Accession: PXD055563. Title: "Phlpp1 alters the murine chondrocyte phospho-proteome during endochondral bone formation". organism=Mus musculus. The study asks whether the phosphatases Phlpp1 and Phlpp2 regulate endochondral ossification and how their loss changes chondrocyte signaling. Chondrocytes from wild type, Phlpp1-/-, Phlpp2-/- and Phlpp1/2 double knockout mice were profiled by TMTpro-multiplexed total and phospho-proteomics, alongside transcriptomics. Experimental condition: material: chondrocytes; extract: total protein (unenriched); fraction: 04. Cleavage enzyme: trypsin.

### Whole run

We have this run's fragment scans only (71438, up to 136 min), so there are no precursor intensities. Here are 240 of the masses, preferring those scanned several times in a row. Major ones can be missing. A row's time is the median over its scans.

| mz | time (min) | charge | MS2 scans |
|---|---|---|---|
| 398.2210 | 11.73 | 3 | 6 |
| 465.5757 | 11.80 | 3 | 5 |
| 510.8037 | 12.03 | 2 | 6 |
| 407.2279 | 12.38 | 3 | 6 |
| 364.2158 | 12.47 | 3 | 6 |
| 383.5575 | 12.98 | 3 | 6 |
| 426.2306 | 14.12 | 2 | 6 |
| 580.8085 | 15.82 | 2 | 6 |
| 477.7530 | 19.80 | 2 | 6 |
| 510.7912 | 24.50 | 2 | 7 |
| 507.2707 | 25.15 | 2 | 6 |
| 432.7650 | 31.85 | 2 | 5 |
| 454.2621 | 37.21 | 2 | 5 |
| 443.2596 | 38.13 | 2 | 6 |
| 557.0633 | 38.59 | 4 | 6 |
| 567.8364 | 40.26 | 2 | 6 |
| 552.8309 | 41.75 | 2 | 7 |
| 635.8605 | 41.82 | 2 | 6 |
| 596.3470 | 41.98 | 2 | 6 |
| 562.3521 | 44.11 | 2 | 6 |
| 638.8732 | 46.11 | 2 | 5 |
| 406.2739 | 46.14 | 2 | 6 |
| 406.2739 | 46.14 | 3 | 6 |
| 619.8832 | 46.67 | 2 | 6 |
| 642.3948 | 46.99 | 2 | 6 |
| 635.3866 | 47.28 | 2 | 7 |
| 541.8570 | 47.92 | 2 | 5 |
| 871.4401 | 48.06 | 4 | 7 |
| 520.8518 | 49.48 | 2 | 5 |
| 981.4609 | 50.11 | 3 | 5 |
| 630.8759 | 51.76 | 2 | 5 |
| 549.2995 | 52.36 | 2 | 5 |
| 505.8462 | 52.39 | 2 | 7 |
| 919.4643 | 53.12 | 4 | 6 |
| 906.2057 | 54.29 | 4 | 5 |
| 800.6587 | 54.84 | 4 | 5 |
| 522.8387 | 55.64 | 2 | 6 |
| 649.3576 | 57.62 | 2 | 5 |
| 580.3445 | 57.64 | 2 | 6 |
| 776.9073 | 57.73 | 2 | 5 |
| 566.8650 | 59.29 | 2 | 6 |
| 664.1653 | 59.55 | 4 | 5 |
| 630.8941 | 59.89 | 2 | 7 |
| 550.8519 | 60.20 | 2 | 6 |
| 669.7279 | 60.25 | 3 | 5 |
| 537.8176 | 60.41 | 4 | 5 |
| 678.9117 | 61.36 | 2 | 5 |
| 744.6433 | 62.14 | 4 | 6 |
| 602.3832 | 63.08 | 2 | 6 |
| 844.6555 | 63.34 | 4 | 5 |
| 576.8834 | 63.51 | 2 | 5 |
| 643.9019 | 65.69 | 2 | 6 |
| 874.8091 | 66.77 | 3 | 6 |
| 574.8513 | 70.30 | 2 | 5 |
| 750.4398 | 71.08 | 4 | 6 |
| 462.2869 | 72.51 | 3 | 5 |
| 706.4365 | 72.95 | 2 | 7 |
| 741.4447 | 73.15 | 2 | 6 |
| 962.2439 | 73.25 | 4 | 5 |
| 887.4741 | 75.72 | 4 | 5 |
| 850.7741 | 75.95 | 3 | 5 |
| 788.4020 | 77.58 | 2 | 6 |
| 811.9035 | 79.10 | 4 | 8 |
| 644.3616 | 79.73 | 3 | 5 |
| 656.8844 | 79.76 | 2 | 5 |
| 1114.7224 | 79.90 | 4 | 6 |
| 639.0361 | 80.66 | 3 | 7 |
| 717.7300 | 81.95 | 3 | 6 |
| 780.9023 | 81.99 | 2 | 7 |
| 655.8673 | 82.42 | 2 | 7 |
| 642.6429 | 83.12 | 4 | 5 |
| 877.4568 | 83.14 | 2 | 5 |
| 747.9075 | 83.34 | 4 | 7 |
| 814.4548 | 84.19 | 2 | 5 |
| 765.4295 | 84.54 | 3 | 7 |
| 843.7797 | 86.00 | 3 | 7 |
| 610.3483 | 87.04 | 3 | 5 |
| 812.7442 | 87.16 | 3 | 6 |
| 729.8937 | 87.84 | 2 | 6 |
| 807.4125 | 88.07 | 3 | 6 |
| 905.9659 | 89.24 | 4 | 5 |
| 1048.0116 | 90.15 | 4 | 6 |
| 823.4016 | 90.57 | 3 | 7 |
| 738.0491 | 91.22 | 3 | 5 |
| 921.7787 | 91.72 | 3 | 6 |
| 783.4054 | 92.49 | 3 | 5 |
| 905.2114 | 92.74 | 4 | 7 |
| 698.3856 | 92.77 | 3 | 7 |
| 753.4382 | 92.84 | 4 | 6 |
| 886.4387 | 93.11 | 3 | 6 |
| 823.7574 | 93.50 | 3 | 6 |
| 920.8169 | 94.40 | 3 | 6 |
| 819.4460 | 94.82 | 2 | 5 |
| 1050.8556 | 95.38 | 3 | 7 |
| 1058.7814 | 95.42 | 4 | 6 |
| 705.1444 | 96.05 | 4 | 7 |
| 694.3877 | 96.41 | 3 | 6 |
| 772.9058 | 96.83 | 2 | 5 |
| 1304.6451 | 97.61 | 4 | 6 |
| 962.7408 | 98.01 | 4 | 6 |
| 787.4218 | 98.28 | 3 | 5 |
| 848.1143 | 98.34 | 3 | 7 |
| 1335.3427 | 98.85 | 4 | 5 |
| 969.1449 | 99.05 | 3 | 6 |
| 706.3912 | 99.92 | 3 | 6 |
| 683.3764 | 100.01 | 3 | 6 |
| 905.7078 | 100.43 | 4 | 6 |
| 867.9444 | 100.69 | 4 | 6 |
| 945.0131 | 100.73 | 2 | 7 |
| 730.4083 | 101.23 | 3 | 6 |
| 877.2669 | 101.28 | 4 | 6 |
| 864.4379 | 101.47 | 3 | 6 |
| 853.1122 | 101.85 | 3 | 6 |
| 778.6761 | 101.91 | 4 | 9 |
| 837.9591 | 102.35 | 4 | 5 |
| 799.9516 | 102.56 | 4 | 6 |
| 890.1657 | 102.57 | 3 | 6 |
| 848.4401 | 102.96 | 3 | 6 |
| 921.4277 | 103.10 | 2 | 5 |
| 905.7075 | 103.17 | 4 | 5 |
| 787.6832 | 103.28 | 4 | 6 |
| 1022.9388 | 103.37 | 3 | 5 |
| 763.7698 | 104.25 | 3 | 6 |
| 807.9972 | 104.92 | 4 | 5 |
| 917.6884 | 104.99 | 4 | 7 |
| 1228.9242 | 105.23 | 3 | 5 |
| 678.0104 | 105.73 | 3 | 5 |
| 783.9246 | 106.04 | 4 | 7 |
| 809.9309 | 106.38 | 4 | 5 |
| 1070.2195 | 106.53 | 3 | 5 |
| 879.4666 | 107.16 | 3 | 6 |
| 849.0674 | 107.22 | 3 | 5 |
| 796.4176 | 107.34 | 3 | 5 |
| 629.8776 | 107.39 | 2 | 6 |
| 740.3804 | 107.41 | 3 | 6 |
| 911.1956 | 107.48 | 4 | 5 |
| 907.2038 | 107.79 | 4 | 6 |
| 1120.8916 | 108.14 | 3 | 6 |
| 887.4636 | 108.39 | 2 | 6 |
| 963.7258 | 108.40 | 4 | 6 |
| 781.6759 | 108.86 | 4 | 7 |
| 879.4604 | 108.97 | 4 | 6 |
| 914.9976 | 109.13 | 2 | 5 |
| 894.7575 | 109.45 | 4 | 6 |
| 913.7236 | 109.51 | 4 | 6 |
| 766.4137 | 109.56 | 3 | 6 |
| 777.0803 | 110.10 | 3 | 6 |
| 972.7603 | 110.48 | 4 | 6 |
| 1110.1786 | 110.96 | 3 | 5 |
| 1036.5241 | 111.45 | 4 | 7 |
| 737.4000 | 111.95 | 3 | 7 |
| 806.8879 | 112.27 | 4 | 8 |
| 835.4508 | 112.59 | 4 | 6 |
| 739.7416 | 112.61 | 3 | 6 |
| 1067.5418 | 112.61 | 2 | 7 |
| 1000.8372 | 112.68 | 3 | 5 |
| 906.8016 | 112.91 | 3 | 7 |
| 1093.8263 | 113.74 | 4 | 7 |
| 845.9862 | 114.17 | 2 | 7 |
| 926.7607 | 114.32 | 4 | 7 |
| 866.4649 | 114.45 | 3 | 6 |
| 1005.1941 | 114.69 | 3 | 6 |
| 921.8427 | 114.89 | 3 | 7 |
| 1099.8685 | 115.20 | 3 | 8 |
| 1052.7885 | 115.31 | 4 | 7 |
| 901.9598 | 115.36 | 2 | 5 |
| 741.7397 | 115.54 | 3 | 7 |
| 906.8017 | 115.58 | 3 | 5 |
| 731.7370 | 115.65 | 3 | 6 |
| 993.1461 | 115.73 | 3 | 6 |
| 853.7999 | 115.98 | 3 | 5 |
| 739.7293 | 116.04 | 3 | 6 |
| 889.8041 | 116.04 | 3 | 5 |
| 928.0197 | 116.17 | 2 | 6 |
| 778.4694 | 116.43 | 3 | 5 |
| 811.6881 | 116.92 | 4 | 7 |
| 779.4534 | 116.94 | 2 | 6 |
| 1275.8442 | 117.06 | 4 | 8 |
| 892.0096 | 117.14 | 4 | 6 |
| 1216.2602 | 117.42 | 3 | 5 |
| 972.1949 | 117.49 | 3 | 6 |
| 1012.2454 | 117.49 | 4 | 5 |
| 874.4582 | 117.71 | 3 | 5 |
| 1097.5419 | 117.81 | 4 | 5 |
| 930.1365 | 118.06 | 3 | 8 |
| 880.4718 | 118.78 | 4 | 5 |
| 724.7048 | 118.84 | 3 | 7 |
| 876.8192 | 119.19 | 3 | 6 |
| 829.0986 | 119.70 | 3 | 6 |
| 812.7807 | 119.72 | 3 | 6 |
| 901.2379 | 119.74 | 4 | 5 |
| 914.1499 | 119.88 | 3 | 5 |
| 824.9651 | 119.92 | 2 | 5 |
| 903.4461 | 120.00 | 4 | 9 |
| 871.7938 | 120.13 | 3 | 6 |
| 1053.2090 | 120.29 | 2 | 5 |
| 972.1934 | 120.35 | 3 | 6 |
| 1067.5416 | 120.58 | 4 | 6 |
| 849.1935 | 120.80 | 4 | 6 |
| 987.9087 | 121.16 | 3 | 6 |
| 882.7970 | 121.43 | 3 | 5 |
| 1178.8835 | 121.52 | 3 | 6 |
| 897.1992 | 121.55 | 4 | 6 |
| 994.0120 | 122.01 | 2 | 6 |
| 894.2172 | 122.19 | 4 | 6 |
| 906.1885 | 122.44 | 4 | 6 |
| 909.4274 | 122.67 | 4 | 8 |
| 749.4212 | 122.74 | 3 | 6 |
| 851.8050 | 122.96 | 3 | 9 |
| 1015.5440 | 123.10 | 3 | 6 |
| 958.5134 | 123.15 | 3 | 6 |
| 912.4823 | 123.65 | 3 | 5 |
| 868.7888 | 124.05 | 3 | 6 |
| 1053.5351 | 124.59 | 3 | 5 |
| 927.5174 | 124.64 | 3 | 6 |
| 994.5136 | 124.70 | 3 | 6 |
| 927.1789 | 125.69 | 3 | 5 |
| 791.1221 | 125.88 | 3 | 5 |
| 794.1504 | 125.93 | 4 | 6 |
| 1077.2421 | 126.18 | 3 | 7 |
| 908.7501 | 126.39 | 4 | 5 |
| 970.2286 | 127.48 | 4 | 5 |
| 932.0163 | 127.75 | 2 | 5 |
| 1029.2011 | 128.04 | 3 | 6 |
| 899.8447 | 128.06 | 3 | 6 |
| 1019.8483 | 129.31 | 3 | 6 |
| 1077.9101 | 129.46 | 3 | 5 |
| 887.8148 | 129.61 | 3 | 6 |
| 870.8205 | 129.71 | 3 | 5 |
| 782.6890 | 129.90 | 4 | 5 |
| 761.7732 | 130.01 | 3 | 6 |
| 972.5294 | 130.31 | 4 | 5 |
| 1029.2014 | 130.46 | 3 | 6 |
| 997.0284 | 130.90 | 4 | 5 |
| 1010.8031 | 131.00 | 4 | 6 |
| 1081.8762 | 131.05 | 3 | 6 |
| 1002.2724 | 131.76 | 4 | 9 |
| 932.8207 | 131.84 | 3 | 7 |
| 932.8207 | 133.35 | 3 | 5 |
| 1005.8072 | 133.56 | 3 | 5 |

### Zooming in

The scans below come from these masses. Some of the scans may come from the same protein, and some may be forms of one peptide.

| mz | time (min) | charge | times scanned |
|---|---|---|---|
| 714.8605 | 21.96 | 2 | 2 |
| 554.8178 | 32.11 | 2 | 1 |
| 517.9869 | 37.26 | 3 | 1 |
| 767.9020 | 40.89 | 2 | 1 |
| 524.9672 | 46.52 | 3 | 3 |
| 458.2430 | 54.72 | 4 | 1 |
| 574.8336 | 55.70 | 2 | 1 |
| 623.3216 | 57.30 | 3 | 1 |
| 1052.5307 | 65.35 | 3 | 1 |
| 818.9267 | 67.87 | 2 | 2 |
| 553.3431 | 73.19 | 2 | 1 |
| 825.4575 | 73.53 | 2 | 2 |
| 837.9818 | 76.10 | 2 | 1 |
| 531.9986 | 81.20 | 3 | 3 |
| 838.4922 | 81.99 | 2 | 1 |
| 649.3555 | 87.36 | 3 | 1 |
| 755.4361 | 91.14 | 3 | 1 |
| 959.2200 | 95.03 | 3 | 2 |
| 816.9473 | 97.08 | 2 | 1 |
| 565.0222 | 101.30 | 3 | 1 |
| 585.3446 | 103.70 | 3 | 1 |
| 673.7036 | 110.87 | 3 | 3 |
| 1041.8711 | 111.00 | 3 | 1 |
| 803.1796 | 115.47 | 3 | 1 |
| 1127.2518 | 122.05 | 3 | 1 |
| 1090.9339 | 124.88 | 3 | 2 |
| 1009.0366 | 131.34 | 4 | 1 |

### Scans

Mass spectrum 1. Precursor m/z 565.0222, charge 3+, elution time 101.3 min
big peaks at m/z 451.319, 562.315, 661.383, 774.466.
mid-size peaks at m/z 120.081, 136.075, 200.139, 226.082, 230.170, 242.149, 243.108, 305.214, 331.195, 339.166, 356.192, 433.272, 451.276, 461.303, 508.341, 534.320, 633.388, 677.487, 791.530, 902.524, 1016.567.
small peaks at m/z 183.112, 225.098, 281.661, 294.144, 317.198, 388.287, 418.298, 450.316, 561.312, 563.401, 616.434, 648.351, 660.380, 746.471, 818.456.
Best hit: [+304.2071]-QEVLQNLLK[+304.2071] (high)
Protein: Thyroid hormone receptor interactor 11 (Trip11, B2RY51)
Annotation:
m/z 242.15: int(LQ)
m/z 243.11: int(QN)
m/z 305.21: cleaved tag
m/z 356.19: int(LQN)
m/z 433.27: b1
m/z 451.32: y1
m/z 534.32: a2
m/z 562.32: b2
m/z 633.39: a3
m/z 661.38: b3
m/z 677.49: y3
m/z 746.47: a4
m/z 774.47: b4
m/z 791.53: y4
m/z 902.52: b5
m/z 1016.57: b6

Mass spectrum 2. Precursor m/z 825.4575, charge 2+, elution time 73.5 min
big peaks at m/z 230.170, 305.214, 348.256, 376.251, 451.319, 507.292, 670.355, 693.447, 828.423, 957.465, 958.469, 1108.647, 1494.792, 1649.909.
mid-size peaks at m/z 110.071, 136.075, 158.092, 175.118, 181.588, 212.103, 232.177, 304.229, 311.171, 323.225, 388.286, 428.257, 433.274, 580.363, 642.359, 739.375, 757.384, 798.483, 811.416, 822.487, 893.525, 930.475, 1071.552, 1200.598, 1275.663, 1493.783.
Best hit: [+304.2071]-AMYSAELEK[+304.2071] (high)
Protein: Thyroid hormone receptor interactor 11 (Trip11, B2RY51)
Annotation:
m/z 136.08: Imm-Y
m/z 305.21: cleaved tag
m/z 348.26: a1
m/z 376.25: b1
m/z 451.32: y1
m/z 507.29: b2
m/z 580.36: y2
m/z 642.36: a3
m/z 670.36: b3
m/z 693.45: y3
m/z 739.38: b4-H2O
m/z 757.38: b4
m/z 822.49: y4
m/z 828.42: b5
m/z 893.53: y5
m/z 957.47: b6
m/z 958.47: b6 13C
m/z 1649.91: precursor

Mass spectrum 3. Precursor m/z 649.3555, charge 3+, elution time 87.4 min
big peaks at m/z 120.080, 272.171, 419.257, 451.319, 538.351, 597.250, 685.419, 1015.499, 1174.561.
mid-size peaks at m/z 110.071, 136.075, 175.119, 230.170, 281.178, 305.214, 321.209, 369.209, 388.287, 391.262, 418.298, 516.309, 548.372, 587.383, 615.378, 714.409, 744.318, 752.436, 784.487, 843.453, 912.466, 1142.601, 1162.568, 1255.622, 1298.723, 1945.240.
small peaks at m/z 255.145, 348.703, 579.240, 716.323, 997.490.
Best hit: [+304.2071]-NPPTEGDFVFSK[+304.2071] (high)
Protein: Chondroitin sulfate synthase 3 (Chsy3, Q5DTK1)
Annotation:
m/z 120.08: Imm-F
m/z 305.21: cleaved tag
m/z 391.26: a1
m/z 419.26: b1
m/z 451.32: y1
m/z 516.31: b2
m/z 538.35: y2
m/z 597.25: int(PPTEGD)
m/z 685.42: y3
m/z 714.41: b4
m/z 784.49: y4
m/z 843.45: b5
m/z 997.49: b7-H2O
m/z 1015.50: b7
m/z 1162.57: b8
Probably co-isolated: [+304.2071]-NPVHC[+57.0215]FDLASLDPR/3 at m/z 649.00, with y1 175.12, y2 272.17, b3 615.38, b4 752.44, b5 912.47, b7 1174.56

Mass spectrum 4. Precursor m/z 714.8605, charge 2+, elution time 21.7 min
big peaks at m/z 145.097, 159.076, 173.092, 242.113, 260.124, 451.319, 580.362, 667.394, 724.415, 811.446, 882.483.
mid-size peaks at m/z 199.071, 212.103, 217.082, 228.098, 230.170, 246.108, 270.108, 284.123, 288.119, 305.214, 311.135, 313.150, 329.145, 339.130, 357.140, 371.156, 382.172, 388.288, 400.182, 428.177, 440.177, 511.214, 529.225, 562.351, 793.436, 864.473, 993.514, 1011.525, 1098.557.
Best hit: TASASEASGSEK[+304.2071] (high)
Protein: Scavenger receptor class F member 2 (Scarf2, P59222)
Annotation:
m/z 145.10: a2
m/z 159.08: int(AS)
m/z 173.09: b2
m/z 199.07: int(SE-H2O)
m/z 217.08: int(SE)
m/z 228.10: int(SAS-H2O)
m/z 242.11: b3-H2O
m/z 246.11: int(SAS)
m/z 260.12: b3
m/z 270.11: int(ASE-H2O)
m/z 288.12: int(ASE)
m/z 305.21: cleaved tag
m/z 313.15: b4-H2O
m/z 400.18: b5-H2O
m/z 451.32: y1
m/z 529.23: b6-H2O
m/z 562.35: y2-H2O
m/z 580.36: y2
m/z 667.39: y3
m/z 724.42: y4
m/z 793.44: y5-H2O
m/z 811.45: y5
m/z 864.47: y6-H2O
m/z 882.48: y6
m/z 993.51: y7-H2O
m/z 1011.53: y7
m/z 1098.56: y8

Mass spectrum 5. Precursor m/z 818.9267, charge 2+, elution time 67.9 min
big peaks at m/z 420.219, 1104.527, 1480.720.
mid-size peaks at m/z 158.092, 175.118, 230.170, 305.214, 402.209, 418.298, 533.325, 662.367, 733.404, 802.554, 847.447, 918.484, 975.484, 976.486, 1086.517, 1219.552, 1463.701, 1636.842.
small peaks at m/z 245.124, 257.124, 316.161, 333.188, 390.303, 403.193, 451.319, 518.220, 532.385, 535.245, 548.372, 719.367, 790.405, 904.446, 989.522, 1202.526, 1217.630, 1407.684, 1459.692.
Best hit: [+304.2071]-LDEANAALDSASR (high)
Protein: Thyroid hormone receptor interactor 11 (Trip11, B2RY51)
Annotation:
m/z 158.09: y1-NH3
m/z 175.12: y1
m/z 245.12: y2-NH3
m/z 257.12: int(ANA)
m/z 305.21: cleaved tag
m/z 316.16: y3-NH3
m/z 333.19: y3
m/z 390.30: a1
m/z 402.21: y4-H2O
m/z 403.19: y4-NH3
m/z 418.30: b1
m/z 420.22: y4
m/z 518.22: y5-NH3
m/z 533.33: b2
m/z 535.25: y5
m/z 662.37: b3
m/z 719.37: y7
m/z 733.40: b4
m/z 790.41: y8
m/z 847.45: b5
m/z 904.45: y9
m/z 918.48: b6
m/z 975.48: y10
m/z 976.49: y10 13C
m/z 989.52: b7
m/z 1086.52: y11-H2O
m/z 1104.53: y11
m/z 1202.53: y12-NH3
m/z 1217.63: b9
m/z 1219.55: y12
m/z 1636.84: precursor

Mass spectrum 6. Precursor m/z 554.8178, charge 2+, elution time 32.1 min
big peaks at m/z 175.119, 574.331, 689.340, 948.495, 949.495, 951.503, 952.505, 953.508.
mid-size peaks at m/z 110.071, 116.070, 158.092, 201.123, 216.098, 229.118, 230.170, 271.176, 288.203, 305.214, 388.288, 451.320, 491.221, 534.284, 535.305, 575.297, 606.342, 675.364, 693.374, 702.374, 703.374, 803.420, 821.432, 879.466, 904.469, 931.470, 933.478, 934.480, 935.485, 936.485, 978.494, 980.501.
Best hit: [+304.2071]-TEASQIR (high)
Protein: Rho GTPase-activating protein 5 (Arhgap5, P97393)
Annotation:
m/z 158.09: y1-NH3
m/z 175.12: y1
m/z 271.18: y2-NH3
m/z 288.20: y2
m/z 305.21: cleaved tag
m/z 535.31: b2
m/z 574.33: y5
m/z 606.34: b3
m/z 675.36: b4-H2O
m/z 693.37: b4
m/z 703.37: y6
m/z 803.42: b5-H2O
m/z 821.43: b5

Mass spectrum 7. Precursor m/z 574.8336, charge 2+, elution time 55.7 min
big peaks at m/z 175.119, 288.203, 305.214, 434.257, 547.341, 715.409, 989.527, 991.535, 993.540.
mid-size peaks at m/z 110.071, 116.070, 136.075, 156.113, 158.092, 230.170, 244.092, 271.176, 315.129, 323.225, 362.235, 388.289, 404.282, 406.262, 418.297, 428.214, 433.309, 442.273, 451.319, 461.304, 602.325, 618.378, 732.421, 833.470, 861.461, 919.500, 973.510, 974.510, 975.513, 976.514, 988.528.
Best hit: [+304.2071]-ELANEIR (fairly high)
Protein: Rho GTPase-activating protein 5 (Arhgap5, P97393) (or a close relative)
Annotation:
m/z 158.09: y1-NH3
m/z 175.12: y1
m/z 244.09: int(NE)
m/z 271.18: y2-NH3
m/z 288.20: y2
m/z 305.21: cleaved tag
m/z 315.13: int(ANE)
m/z 406.26: a1
m/z 428.21: int(LANE)
m/z 434.26: b1
m/z 547.34: b2
m/z 602.33: y5
m/z 618.38: b3
m/z 715.41: y6
m/z 732.42: b4
m/z 833.47: a5
m/z 861.46: b5

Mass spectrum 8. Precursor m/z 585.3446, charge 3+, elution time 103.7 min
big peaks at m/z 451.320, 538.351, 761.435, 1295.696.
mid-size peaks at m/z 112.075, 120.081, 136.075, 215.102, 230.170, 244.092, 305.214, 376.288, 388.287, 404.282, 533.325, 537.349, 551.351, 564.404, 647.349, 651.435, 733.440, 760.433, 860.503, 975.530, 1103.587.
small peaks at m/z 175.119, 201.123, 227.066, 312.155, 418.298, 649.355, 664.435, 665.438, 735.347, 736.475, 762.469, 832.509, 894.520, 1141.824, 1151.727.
Best hit: [+304.2071]-VEDLVDQLSK[+304.2071] (high)
Protein: Thyroid hormone receptor interactor 11 (Trip11, B2RY51)
Annotation:
m/z 201.12: int(LS)
m/z 215.10: int(VD)
m/z 244.09: int(DQ)
m/z 305.21: cleaved tag
m/z 376.29: a1
m/z 404.28: b1
m/z 451.32: y1
m/z 533.33: b2
m/z 538.35: y2
m/z 651.44: y3
m/z 733.44: a4
m/z 761.44: b4
m/z 762.47: y4-NH3
m/z 832.51: a5
m/z 860.50: b5
m/z 894.52: y5
m/z 975.53: b6
m/z 1103.59: b7

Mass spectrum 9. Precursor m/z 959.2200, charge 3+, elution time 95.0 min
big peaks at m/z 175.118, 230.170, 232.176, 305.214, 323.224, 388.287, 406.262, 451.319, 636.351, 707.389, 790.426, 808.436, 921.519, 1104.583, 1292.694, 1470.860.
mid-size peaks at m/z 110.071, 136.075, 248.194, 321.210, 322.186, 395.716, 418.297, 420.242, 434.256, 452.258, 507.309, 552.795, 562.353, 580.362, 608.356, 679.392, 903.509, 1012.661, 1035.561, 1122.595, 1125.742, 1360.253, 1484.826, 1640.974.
Best hit: [+304.2071]-TTEATLNSLGISEELK[+304.2071]EK[+304.2071] (high)
Protein: Tyrosine-protein kinase receptor UFO (Axl, Q00993)
Annotation:
m/z 305.21: cleaved tag
m/z 406.26: b1
m/z 451.32: y1
m/z 507.31: b2
m/z 562.35: y2-H2O
m/z 580.36: y2
m/z 608.36: a3
m/z 636.35: b3
m/z 679.39: a4
m/z 707.39: b4
m/z 790.43: b5-H2O
m/z 808.44: b5
m/z 903.51: b6-H2O
m/z 921.52: b6
m/z 1012.66: y3
m/z 1035.56: b7
m/z 1104.58: b8-H2O
m/z 1122.60: b8
m/z 1125.74: y4
m/z 1292.69: b10
m/z 1470.86: y7
m/z 1640.97: y9

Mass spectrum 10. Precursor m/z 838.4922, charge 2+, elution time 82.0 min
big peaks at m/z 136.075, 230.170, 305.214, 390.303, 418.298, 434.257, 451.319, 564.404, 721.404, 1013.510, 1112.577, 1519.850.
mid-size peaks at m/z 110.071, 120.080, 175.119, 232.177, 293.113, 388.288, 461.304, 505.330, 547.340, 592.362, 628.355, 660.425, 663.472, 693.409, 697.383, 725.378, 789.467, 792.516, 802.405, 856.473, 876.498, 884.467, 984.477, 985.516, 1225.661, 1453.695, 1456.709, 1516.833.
Best hit: [+304.2071]-LSSEYEVIK[+304.2071] (high)
Protein: Thyroid hormone receptor interactor 11 (Trip11, B2RY51)
Annotation:
m/z 136.08: Imm-Y
m/z 293.11: int(EY)
m/z 305.21: cleaved tag
m/z 390.30: a1
m/z 418.30: b1
m/z 451.32: y1
m/z 505.33: b2
m/z 564.40: y2
m/z 592.36: b3
m/z 663.47: y3
m/z 693.41: a4
m/z 721.40: b4
m/z 792.52: y4
m/z 856.47: a5
m/z 884.47: b5
m/z 985.52: a6
m/z 1013.51: b6
m/z 1112.58: b7
m/z 1225.66: b8

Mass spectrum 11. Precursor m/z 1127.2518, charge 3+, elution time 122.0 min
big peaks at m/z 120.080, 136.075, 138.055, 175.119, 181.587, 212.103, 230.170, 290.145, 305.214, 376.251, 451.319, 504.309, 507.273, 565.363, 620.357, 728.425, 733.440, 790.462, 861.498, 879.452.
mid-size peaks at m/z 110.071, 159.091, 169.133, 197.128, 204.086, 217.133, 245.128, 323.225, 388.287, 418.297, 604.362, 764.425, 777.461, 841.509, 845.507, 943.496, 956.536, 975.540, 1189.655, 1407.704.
Best hit: [+304.2071]-SDLLGAGGFDTSIQGWGLEDVDLYNK[+304.2071] via the M+1 peak (fairly high)
Protein: Chondroitin sulfate synthase 3 (Chsy3, Q5DTK1)
Annotation:
m/z 120.08: Imm-F
m/z 136.08: Imm-Y
m/z 159.09: Imm-W
m/z 305.21: cleaved tag
m/z 451.32: y1
m/z 507.27: b2
m/z 565.36: y2
m/z 620.36: b3
m/z 728.43: y3
m/z 733.44: b4
m/z 790.46: b5
m/z 841.51: y4
m/z 861.50: b6
m/z 956.54: y5
m/z 975.54: b8
m/z 1407.70: b12-H2O

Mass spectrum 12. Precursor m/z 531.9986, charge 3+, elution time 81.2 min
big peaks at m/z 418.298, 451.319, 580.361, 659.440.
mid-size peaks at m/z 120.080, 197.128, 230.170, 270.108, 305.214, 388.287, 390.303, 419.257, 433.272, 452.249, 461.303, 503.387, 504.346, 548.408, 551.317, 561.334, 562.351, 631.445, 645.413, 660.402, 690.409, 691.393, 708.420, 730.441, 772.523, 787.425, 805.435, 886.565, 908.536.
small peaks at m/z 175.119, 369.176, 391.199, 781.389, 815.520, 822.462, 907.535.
Best hit: [+304.2071]-LIQLNQEK[+304.2071] (high)
Protein: Thyroid hormone receptor interactor 11 (Trip11, B2RY51)
Annotation:
m/z 305.21: cleaved tag
m/z 390.30: a1
m/z 418.30: b1
m/z 451.32: y1
m/z 503.39: a2
m/z 562.35: y2-H2O
m/z 580.36: y2
m/z 631.45: a3
m/z 659.44: b3
m/z 690.41: y3-H2O
m/z 691.39: y3-NH3
m/z 708.42: y3
m/z 772.52: b4
m/z 805.44: y4-NH3
m/z 822.46: y4
m/z 886.57: b5

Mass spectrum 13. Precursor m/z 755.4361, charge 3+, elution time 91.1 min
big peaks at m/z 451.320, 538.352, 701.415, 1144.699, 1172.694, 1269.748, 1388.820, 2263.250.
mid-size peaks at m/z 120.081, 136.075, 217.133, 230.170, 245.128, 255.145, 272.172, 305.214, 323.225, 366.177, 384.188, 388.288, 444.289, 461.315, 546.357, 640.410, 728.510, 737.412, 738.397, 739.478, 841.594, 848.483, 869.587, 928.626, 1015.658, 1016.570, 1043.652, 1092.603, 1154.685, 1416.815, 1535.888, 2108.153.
Best hit: [+304.2071]-RPVVISSEPFFYSK[+304.2071] (high)
Protein: Next to BRCA1 gene 1 protein (Nbr1, P97432)
Annotation:
m/z 120.08: Imm-F
m/z 136.08: Imm-Y
m/z 217.13: int(PF-CO)
m/z 245.13: int(PF)
m/z 305.21: cleaved tag
m/z 451.32: y1
m/z 461.32: b1
m/z 538.35: y2
m/z 640.41: b3-NH3
m/z 701.42: y3
m/z 739.48: b4-NH3
m/z 841.59: a5
m/z 848.48: y4
m/z 869.59: b5
m/z 1015.66: a7
m/z 1043.65: b7
m/z 1092.60: y6
m/z 1144.70: a8
m/z 1154.69: b8-H2O
m/z 1172.69: b8
m/z 1269.75: b9
m/z 1388.82: a10
m/z 1416.82: b10

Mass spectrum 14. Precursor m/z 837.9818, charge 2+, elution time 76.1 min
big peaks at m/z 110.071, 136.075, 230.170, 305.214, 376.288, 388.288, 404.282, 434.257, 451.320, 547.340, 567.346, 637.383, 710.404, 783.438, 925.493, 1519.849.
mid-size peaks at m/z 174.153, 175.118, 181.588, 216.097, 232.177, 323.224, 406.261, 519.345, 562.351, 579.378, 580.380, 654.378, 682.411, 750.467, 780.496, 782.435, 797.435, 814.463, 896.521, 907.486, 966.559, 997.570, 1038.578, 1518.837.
Best hit: [+304.2071]-ELYSQLGEK[+304.2071] (high)
Protein: Negative elongation factor B (Nelfb, Q8C4Y3)
Annotation:
m/z 136.08: Imm-Y
m/z 216.10: int(SQ)
m/z 305.21: cleaved tag
m/z 406.26: a1
m/z 434.26: b1
m/z 451.32: y1
m/z 519.35: a2
m/z 547.34: b2
m/z 562.35: y2-H2O
m/z 637.38: y3
m/z 682.41: a3
m/z 710.40: b3
m/z 750.47: y4
m/z 797.44: b4
m/z 907.49: b5-H2O
m/z 925.49: b5
m/z 1038.58: b6

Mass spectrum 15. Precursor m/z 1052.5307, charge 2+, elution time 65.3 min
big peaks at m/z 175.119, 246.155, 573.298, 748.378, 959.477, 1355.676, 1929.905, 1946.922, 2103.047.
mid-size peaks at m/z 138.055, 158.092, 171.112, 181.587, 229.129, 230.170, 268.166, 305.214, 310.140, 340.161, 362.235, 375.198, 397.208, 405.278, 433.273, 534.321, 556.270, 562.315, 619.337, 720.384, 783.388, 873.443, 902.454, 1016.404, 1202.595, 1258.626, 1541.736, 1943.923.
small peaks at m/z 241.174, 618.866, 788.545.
Best hit: [+304.2071]-GAEGEPGIESGLEPTEAR via the M+1 peak (high)
Protein: Next to BRCA1 gene 1 protein (Nbr1, P97432)
Annotation:
m/z 158.09: y1-NH3
m/z 171.11: int(GI)
m/z 175.12: y1
m/z 229.13: y2-NH3
m/z 246.16: y2
m/z 268.17: int(PGI)
m/z 305.21: cleaved tag
m/z 362.24: b1
m/z 375.20: y3
m/z 397.21: int(EPGI)
m/z 405.28: a2
m/z 433.27: b2
m/z 534.32: a3
m/z 556.27: y5-NH3
m/z 562.32: b3
m/z 573.30: y5
m/z 619.34: b4
m/z 720.38: a5
m/z 748.38: b5
m/z 902.45: b7
m/z 959.48: y9
m/z 1258.63: y12
m/z 1355.68: y13
m/z 1541.74: y15
m/z 2103.05: precursor

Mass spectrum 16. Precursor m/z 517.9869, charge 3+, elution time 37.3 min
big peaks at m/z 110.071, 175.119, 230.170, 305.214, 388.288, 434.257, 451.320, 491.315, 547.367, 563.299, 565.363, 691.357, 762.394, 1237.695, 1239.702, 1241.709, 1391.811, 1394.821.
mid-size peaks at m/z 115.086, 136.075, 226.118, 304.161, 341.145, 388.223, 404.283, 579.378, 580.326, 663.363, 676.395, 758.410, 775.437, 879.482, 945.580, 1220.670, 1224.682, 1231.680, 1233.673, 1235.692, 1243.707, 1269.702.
Best hit: [+304.2071]-RQGEVVQK[+304.2071] (fairly high)
Protein: Negative elongation factor B (Nelfb, Q8C4Y3)
Annotation:
m/z 305.21: cleaved tag
m/z 388.22: b4++
m/z 451.32: y1
m/z 579.38: y2
m/z 758.41: b4-NH3
m/z 775.44: b4
m/z 945.58: y6-H2O

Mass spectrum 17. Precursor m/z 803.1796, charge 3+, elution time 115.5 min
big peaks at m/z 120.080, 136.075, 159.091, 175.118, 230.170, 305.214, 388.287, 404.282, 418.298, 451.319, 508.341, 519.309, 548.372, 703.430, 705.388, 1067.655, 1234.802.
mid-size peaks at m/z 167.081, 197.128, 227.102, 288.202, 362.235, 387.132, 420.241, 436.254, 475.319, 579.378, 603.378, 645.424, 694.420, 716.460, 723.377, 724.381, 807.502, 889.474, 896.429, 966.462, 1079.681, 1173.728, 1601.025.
Best hit: [+304.2071]-GLIDVK[+304.2071]PLGVIWGK[+304.2071] (high)
Protein: Ubiquitin-like domain-containing CTD phosphatase 1 (Ublcp1, Q8BGR9)
Annotation:
m/z 159.09: Imm-W
m/z 305.21: cleaved tag
m/z 362.24: b1
m/z 451.32: y1
m/z 475.32: b2
m/z 508.34: y2
m/z 694.42: y3
m/z 703.43: b4
m/z 807.50: y4
m/z 1173.73: y8
m/z 1234.80: b6
m/z 1601.03: b10

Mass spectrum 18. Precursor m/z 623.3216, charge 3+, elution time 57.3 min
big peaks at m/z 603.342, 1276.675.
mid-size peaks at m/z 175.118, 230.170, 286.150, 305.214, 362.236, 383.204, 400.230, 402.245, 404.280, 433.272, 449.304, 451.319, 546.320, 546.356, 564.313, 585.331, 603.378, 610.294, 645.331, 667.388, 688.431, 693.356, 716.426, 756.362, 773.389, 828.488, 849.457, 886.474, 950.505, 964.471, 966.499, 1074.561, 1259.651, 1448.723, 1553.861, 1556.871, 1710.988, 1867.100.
Best hit: [+304.2071]-QMETSTLQNEVQR (high)
Protein: Thyroid hormone receptor interactor 11 (Trip11, B2RY51)
Annotation:
m/z 175.12: y1
m/z 286.15: y2-NH3
m/z 305.21: cleaved tag
m/z 402.25: y3
m/z 433.27: b1
m/z 564.31: b2
m/z 645.33: y5
m/z 693.36: b3
m/z 756.36: y6-NH3
m/z 773.39: y6
m/z 886.47: y7
m/z 964.47: b6-H2O
m/z 1074.56: y9

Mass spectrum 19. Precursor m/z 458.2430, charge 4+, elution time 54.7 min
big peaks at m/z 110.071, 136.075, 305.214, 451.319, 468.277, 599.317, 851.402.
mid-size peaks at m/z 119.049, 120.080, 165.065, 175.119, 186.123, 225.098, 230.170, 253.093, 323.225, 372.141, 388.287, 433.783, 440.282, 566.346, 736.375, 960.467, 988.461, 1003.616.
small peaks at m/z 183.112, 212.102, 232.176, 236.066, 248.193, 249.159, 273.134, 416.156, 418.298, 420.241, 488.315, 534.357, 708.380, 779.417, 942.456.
Best hit: [+304.2071]-YMHDHYLDK[+304.2071] (high)
Protein: Chondroitin sulfate synthase 3 (Chsy3, Q5DTK1) (or a close relative)
Annotation:
m/z 110.07: Imm-H
m/z 136.08: Imm-Y
m/z 225.10: int(HD-CO)
m/z 253.09: int(HD)
m/z 305.21: cleaved tag
m/z 416.16: int(DHY)
m/z 440.28: a1
m/z 451.32: y1
m/z 468.28: b1
m/z 566.35: y2
m/z 599.32: b2
m/z 708.38: a3
m/z 736.38: b3
m/z 851.40: b4
m/z 960.47: a5
m/z 988.46: b5

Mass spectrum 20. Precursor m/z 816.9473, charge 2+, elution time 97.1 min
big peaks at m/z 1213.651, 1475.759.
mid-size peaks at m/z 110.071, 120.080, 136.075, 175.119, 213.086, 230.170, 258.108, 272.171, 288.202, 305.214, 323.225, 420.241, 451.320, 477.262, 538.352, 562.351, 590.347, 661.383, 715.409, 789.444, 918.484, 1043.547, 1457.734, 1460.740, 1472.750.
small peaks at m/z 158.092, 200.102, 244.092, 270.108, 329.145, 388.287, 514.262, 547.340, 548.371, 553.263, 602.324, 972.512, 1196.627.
Relative to scan 7, this peptide measures about 484.23 Da heavier. The peaks in common include scan 7's y1, y2, y5 and y6. Shifted by that mass: scan 7's b1 to 918.48 (b6 here).
Best hit: [+304.2071]-DGLAQELANEIR (high)
Protein: Rho GTPase-activating protein 5 (Arhgap5, P97393)
Annotation:
m/z 158.09: y1-NH3
m/z 175.12: y1
m/z 200.10: int(AQ)
m/z 244.09: int(NE)
m/z 258.11: int(QE)
m/z 288.20: y2
m/z 305.21: cleaved tag
m/z 329.15: int(AQE)
m/z 420.24: b1
m/z 477.26: b2
m/z 514.26: y4-NH3
m/z 562.35: a3
m/z 590.35: b3
m/z 602.32: y5
m/z 661.38: b4
m/z 715.41: y6
m/z 789.44: b5
m/z 918.48: b6
m/z 972.51: y8
m/z 1043.55: y9
m/z 1196.63: y11-NH3
m/z 1213.65: y11

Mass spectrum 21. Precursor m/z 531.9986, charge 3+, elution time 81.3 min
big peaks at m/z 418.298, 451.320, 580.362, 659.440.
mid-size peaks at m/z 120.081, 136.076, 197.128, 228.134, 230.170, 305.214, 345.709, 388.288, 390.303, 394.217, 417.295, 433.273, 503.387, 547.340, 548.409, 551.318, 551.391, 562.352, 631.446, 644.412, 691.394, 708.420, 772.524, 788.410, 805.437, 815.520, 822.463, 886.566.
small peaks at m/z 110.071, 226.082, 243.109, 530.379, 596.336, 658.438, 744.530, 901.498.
The same precursor as scan 12 and at about the same time. Shared peaks include scan 12's b1, b3, b4, b5, y1, y2, y3 and y4.
Best hit: [+304.2071]-LIQLNQEK[+304.2071] (high)
Protein: Thyroid hormone receptor interactor 11 (Trip11, B2RY51)
Annotation:
m/z 228.13: int(LN)
m/z 243.11: int(NQ)
m/z 305.21: cleaved tag
m/z 345.71: y3-H2O++
m/z 390.30: a1
m/z 418.30: b1
m/z 451.32: y1
m/z 503.39: a2
m/z 562.35: y2-H2O
m/z 580.36: y2
m/z 631.45: a3
m/z 659.44: b3
m/z 691.39: y3-NH3
m/z 708.42: y3
m/z 744.53: a4
m/z 772.52: b4
m/z 805.44: y4-NH3
m/z 822.46: y4
m/z 886.57: b5

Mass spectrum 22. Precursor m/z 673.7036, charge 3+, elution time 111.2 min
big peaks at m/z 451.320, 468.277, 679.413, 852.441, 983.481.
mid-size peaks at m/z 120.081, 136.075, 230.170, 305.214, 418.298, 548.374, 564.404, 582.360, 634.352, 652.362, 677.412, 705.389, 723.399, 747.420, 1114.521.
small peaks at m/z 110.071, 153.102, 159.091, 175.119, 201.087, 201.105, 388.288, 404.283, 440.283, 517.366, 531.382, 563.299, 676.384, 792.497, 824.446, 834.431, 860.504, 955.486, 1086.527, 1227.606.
Best hit: [+304.2071]-YPSAEMMLIPMK[+304.2071] (high)
Protein: Chondroitin sulfate synthase 3 (Chsy3, Q5DTK1)
Annotation:
m/z 136.08: Imm-Y
m/z 201.09: int(AE)
m/z 305.21: cleaved tag
m/z 440.28: a1
m/z 451.32: y1
m/z 468.28: b1
m/z 582.36: y2
m/z 634.35: b3-H2O
m/z 652.36: b3
m/z 679.41: y3
m/z 705.39: b4-H2O
m/z 723.40: b4
m/z 792.50: y4
m/z 824.45: a5
m/z 834.43: b5-H2O
m/z 852.44: b5
m/z 955.49: a6
m/z 983.48: b6
m/z 1086.53: a7
m/z 1114.52: b7
m/z 1227.61: b8

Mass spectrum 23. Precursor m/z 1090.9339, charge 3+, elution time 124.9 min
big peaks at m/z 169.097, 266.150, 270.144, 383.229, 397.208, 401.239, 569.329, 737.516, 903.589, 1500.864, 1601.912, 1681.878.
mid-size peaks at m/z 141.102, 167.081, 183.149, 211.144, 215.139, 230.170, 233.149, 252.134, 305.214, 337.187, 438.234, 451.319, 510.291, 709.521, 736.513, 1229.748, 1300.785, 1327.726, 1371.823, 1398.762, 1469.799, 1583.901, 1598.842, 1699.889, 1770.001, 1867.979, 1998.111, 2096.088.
Best hit: [+304.2071]-K[+304.2071]PS[+79.9663]PTQAAETPALDLPLPSVPAPATL (fairly high)
Protein: Negative elongation factor B (Nelfb, Q8C4Y3)
Annotation:
m/z 141.10: int(PA-CO)
m/z 169.10: int(PA)
m/z 183.15: int(LP-CO)
m/z 211.14: int(LP)
m/z 215.14: y2-H2O
m/z 233.15: y2
m/z 252.13: int(TPA-H2O)
m/z 266.15: int(PAP)
m/z 270.14: int(TPA)
m/z 305.21: cleaved tag
m/z 337.19: int(PAPA)
m/z 383.23: y4-H2O
m/z 397.21: int(PALD)
m/z 401.24: y4
m/z 438.23: int(PAPAT)
m/z 510.29: int(PALDL)
m/z 569.33: y6
m/z 709.52: a1
m/z 737.52: b1
m/z 903.59: b3-H3PO4
m/z 1229.75: b6-H3PO4
m/z 1300.79: b7-H3PO4
m/z 1327.73: b6
m/z 1371.82: b8-H3PO4
m/z 1398.76: b7
m/z 1469.80: b8
m/z 1500.86: b9-H3PO4
m/z 1598.84: b9
m/z 1601.91: b10-H3PO4
m/z 1681.88: b10-H2O
m/z 1699.89: b10
m/z 1770.00: b12-H3PO4
m/z 1867.98: b12
m/z 1998.11: b14-H3PO4
m/z 2096.09: b14

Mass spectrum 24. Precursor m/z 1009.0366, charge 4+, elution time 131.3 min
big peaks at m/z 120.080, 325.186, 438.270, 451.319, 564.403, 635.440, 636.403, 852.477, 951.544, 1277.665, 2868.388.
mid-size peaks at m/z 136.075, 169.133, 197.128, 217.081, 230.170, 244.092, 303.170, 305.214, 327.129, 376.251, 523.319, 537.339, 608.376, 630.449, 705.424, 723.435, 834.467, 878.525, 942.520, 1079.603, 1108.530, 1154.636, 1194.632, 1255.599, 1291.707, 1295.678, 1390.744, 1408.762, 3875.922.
Best hit: [+304.2071]-AFLSEVQDTIPVQLVAVTDSQADFFENEAIK[+304.2071] (high)
Protein: Rho GTPase-activating protein 5 (Arhgap5, P97393)
Annotation:
m/z 120.08: Imm-F
m/z 169.13: int(PV-CO)
m/z 197.13: int(PV)
m/z 217.08: int(SE)
m/z 244.09: int(QD)
m/z 305.21: cleaved tag
m/z 325.19: int(PVQ)
m/z 376.25: b1
m/z 438.27: int(IPVQ)
m/z 451.32: y1
m/z 523.32: b2
m/z 537.34: int(PVQLV)
m/z 564.40: y2
m/z 608.38: int(PVQLVA)
m/z 635.44: y3
m/z 636.40: b3
m/z 705.42: b4-H2O
m/z 723.44: b4
m/z 834.47: b5-H2O
m/z 852.48: b5
m/z 878.53: y5
m/z 951.54: b6
m/z 1079.60: b7
m/z 1154.64: y7
m/z 1194.63: b8
m/z 1277.67: b9-H2O
m/z 1295.68: b9
m/z 1390.74: b10-H2O
m/z 1408.76: b10

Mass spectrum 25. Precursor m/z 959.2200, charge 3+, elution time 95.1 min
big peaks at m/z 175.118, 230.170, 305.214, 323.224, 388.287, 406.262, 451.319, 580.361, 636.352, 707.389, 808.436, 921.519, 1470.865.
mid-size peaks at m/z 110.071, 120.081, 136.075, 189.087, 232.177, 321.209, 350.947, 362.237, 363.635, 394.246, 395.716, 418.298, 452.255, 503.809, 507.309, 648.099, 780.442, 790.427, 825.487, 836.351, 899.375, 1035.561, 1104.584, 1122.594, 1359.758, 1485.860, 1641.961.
Same precursor as scan 9 and at about the same time. Recurring here: scan 9's b4, b5, b6, b7, b8, y1, y2 and y7.
Best hit: [+304.2071]-TTEATLNSLGISEELK[+304.2071]EK[+304.2071] (high)
Protein: Tyrosine-protein kinase receptor UFO (Axl, Q00993)
Annotation:
m/z 305.21: cleaved tag
m/z 406.26: b1
m/z 451.32: y1
m/z 507.31: b2
m/z 580.36: y2
m/z 636.35: b3
m/z 707.39: b4
m/z 780.44: a5
m/z 790.43: b5-H2O
m/z 808.44: b5
m/z 921.52: b6
m/z 1035.56: b7
m/z 1104.58: b8-H2O
m/z 1122.59: b8
m/z 1470.87: y7

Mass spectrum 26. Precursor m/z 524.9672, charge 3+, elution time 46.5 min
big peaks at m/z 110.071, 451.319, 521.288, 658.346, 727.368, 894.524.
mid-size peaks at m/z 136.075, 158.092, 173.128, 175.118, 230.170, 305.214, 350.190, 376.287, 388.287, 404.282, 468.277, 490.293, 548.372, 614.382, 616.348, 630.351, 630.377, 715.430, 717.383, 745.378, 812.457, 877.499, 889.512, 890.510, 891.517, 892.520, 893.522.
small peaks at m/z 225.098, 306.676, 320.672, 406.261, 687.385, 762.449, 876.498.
Best hit: [+304.2071]-TDHSITYK[+304.2071] (high)
Protein: Isoform B0 of Neuropilin-2 (Nrp2, O35375-5)
Annotation:
m/z 110.07: Imm-H
m/z 136.08: Imm-Y
m/z 225.10: int(HS)
m/z 305.21: cleaved tag
m/z 320.67: b3-H2O++
m/z 406.26: b1
m/z 451.32: y1
m/z 521.29: b2
m/z 614.38: y2
m/z 630.35: a3
m/z 658.35: b3
m/z 715.43: y3
m/z 717.38: a4
m/z 727.37: b4-H2O
m/z 745.38: b4

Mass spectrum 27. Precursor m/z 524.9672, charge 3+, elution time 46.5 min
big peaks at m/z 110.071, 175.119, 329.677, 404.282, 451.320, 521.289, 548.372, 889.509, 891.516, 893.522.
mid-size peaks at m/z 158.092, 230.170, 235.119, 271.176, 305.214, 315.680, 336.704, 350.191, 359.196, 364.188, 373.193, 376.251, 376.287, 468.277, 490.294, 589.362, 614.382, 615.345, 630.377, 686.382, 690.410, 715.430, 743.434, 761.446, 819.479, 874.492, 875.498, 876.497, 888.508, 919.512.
The same precursor as scan 26 and at about the same time. Recurring here: that scan's b2, y1, y2 and y3.
Best hit: [+304.2071]-TDHSITYK[+304.2071] (high)
Protein: Isoform B0 of Neuropilin-2 (Nrp2, O35375-5)
Annotation:
m/z 110.07: Imm-H
m/z 305.21: cleaved tag
m/z 329.68: b3++
m/z 364.19: b4-H2O++
m/z 373.19: b4++
m/z 451.32: y1
m/z 521.29: b2
m/z 614.38: y2
m/z 715.43: y3

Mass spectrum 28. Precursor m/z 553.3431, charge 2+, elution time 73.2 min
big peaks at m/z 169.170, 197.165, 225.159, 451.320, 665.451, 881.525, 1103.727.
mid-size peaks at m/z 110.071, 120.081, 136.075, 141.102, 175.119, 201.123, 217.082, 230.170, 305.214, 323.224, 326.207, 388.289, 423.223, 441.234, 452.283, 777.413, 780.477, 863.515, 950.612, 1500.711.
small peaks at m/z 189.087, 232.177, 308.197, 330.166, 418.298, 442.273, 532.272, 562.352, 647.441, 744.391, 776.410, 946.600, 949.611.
Best hit: no confident match

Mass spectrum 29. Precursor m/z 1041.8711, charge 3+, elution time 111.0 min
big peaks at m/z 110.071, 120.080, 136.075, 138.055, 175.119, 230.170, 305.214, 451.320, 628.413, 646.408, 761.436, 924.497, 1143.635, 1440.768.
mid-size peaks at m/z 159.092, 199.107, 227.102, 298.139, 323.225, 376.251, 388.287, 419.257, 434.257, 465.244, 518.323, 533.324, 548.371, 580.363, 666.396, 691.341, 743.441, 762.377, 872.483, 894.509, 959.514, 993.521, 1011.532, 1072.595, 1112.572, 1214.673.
Best hit: [+304.2071]-EVLDYSTPTTNGTPEAALSEDINLIR (high)
Protein: Signal recognition particle receptor subunit alpha (Srpra, Q9DBG7)
Annotation:
m/z 136.08: Imm-Y
m/z 175.12: y1
m/z 199.11: int(TP)
m/z 227.10: int(PE)
m/z 298.14: int(PEA)
m/z 305.21: cleaved tag
m/z 434.26: b1
m/z 533.32: b2
m/z 628.41: y5
m/z 646.41: b3
m/z 743.44: y6
m/z 761.44: b4
m/z 872.48: y7
m/z 924.50: b5
m/z 959.51: y8
m/z 993.52: b6-H2O
m/z 1011.53: b6
m/z 1072.60: y9
m/z 1112.57: b7
m/z 1143.64: y10
m/z 1214.67: y11
m/z 1440.77: y13

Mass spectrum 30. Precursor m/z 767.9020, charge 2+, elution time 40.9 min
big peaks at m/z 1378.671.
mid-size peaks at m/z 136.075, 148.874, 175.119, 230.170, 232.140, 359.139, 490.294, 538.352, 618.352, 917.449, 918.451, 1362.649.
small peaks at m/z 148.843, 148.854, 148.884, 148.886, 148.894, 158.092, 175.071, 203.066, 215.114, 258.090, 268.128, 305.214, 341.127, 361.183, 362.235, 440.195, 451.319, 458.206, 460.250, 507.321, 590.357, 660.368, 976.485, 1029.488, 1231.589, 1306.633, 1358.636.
Best hit: [+304.2071]-GQQPC[+57.0215]TVVEGR (high)
Protein: Scavenger receptor class F member 2 (Scarf2, P59222)
Annotation:
m/z 158.09: y1-NH3
m/z 175.12: y1
m/z 215.11: y2-NH3
m/z 232.14: y2
m/z 305.21: cleaved tag
m/z 341.13: int(PC[+57.0215]T-H2O)
m/z 359.14: int(PC[+57.0215]T)
m/z 361.18: y3
m/z 362.24: b1
m/z 458.21: int(PC[+57.0215]TV)
m/z 460.25: y4
m/z 490.29: b2
m/z 590.36: a3
m/z 618.35: b3
m/z 660.37: y6
m/z 917.45: y8
m/z 976.49: b6

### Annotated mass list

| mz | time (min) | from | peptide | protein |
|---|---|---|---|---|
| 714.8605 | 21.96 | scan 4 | TASASEASGSEK[+304.2071] | Scarf2 |
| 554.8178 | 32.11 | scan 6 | [+304.2071]-TEASQIR | Arhgap5 |
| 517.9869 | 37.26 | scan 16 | [+304.2071]-RQGEVVQK[+304.2071] | Nelfb |
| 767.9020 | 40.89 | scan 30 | [+304.2071]-GQQPC[+57.0215]TVVEGR | Scarf2 |
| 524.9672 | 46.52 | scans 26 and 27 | [+304.2071]-TDHSITYK[+304.2071] | Nrp2 |
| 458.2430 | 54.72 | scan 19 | [+304.2071]-YMHDHYLDK[+304.2071] | Chsy3 (or a close relative) |
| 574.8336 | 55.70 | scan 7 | [+304.2071]-ELANEIR | Arhgap5 (or a close relative) |
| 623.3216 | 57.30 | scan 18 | [+304.2071]-QMETSTLQNEVQR | Trip11 |
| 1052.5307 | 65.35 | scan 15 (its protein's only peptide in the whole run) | [+304.2071]-GAEGEPGIESGLEPTEAR via the M+1 peak | Nbr1 (rests on one peptide) |
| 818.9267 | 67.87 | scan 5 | [+304.2071]-LDEANAALDSASR | Trip11 |
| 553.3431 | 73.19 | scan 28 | unknown | - |
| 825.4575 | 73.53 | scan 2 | [+304.2071]-AMYSAELEK[+304.2071] | Trip11 |
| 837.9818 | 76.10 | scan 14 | [+304.2071]-ELYSQLGEK[+304.2071] | Nelfb |
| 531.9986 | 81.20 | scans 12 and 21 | [+304.2071]-LIQLNQEK[+304.2071] | Trip11 |
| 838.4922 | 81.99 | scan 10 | [+304.2071]-LSSEYEVIK[+304.2071] | Trip11 |
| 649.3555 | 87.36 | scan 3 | [+304.2071]-NPPTEGDFVFSK[+304.2071] | Chsy3 |
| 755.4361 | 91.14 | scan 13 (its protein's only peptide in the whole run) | [+304.2071]-RPVVISSEPFFYSK[+304.2071] | Nbr1 (rests on one peptide) |
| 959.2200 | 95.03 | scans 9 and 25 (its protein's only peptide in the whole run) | [+304.2071]-TTEATLNSLGISEELK[+304.2071]EK[+304.2071] | Axl (rests on one peptide) |
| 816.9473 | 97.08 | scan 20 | [+304.2071]-DGLAQELANEIR | Arhgap5 |
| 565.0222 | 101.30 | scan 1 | [+304.2071]-QEVLQNLLK[+304.2071] | Trip11 |
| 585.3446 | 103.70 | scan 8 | [+304.2071]-VEDLVDQLSK[+304.2071] | Trip11 |
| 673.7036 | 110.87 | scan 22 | [+304.2071]-YPSAEMMLIPMK[+304.2071] | Chsy3 |
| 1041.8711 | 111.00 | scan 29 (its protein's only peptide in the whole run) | [+304.2071]-EVLDYSTPTTNGTPEAALSEDINLIR | Srpra (rests on one peptide) |
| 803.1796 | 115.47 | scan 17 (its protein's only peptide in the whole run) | [+304.2071]-GLIDVK[+304.2071]PLGVIWGK[+304.2071] | Ublcp1 (rests on one peptide) |
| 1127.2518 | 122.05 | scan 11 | [+304.2071]-SDLLGAGGFDTSIQGWGLEDVDLYNK[+304.2071] via the M+1 peak | Chsy3 |
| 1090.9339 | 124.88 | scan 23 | [+304.2071]-K[+304.2071]PS[+79.9663]PTQAAETPALDLPLPSVPAPATL | Nelfb |
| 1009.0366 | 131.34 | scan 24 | [+304.2071]-AFLSEVQDTIPVQLVAVTDSQADFFENEAIK[+304.2071] | Arhgap5 |

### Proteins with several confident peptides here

- Scans 1, 2, 5, 8, 10, 12, 18 and 21: 7 peptides of Thyroid hormone receptor interactor 11 (Trip11, B2RY51). These scans cover residues 448-456, 585-594, 761-768, 1399-1407, 1554-1566, 1686-1694 and 1720-1732 of its 1976 residues.
- Scans 3, 11, 19 and 22: 4 peptides of Chondroitin sulfate synthase 3 (Chsy3, Q5DTK1). These scans cover residues 247-255, 683-694, 761-772 and 790-815 of its 884 residues. 1 of the peptides could also come from a close relative.
- Scans 4 and 30: 2 peptides of Scavenger receptor class F member 2 (Scarf2, P59222). These scans cover residues 283-293 and 780-791 of its 833 residues.
- Scans 6, 7, 20 and 24: 4 peptides of Rho GTPase-activating protein 5 (Arhgap5, P97393). These scans cover residues 604-615, 680-686 and 868-898 of its 1503 residues. 1 of the peptides could also come from a close relative.
- Scans 13 and 15: 2 peptides of Next to BRCA1 gene 1 protein (Nbr1, P97432). These scans cover residues 262-275 and 781-798 of its 988 residues.
- Scans 14, 16 and 23: 3 peptides of Negative elongation factor B (Nelfb, Q8C4Y3). These scans cover residues 196-203, 539-547 and 555-580 of its 580 residues.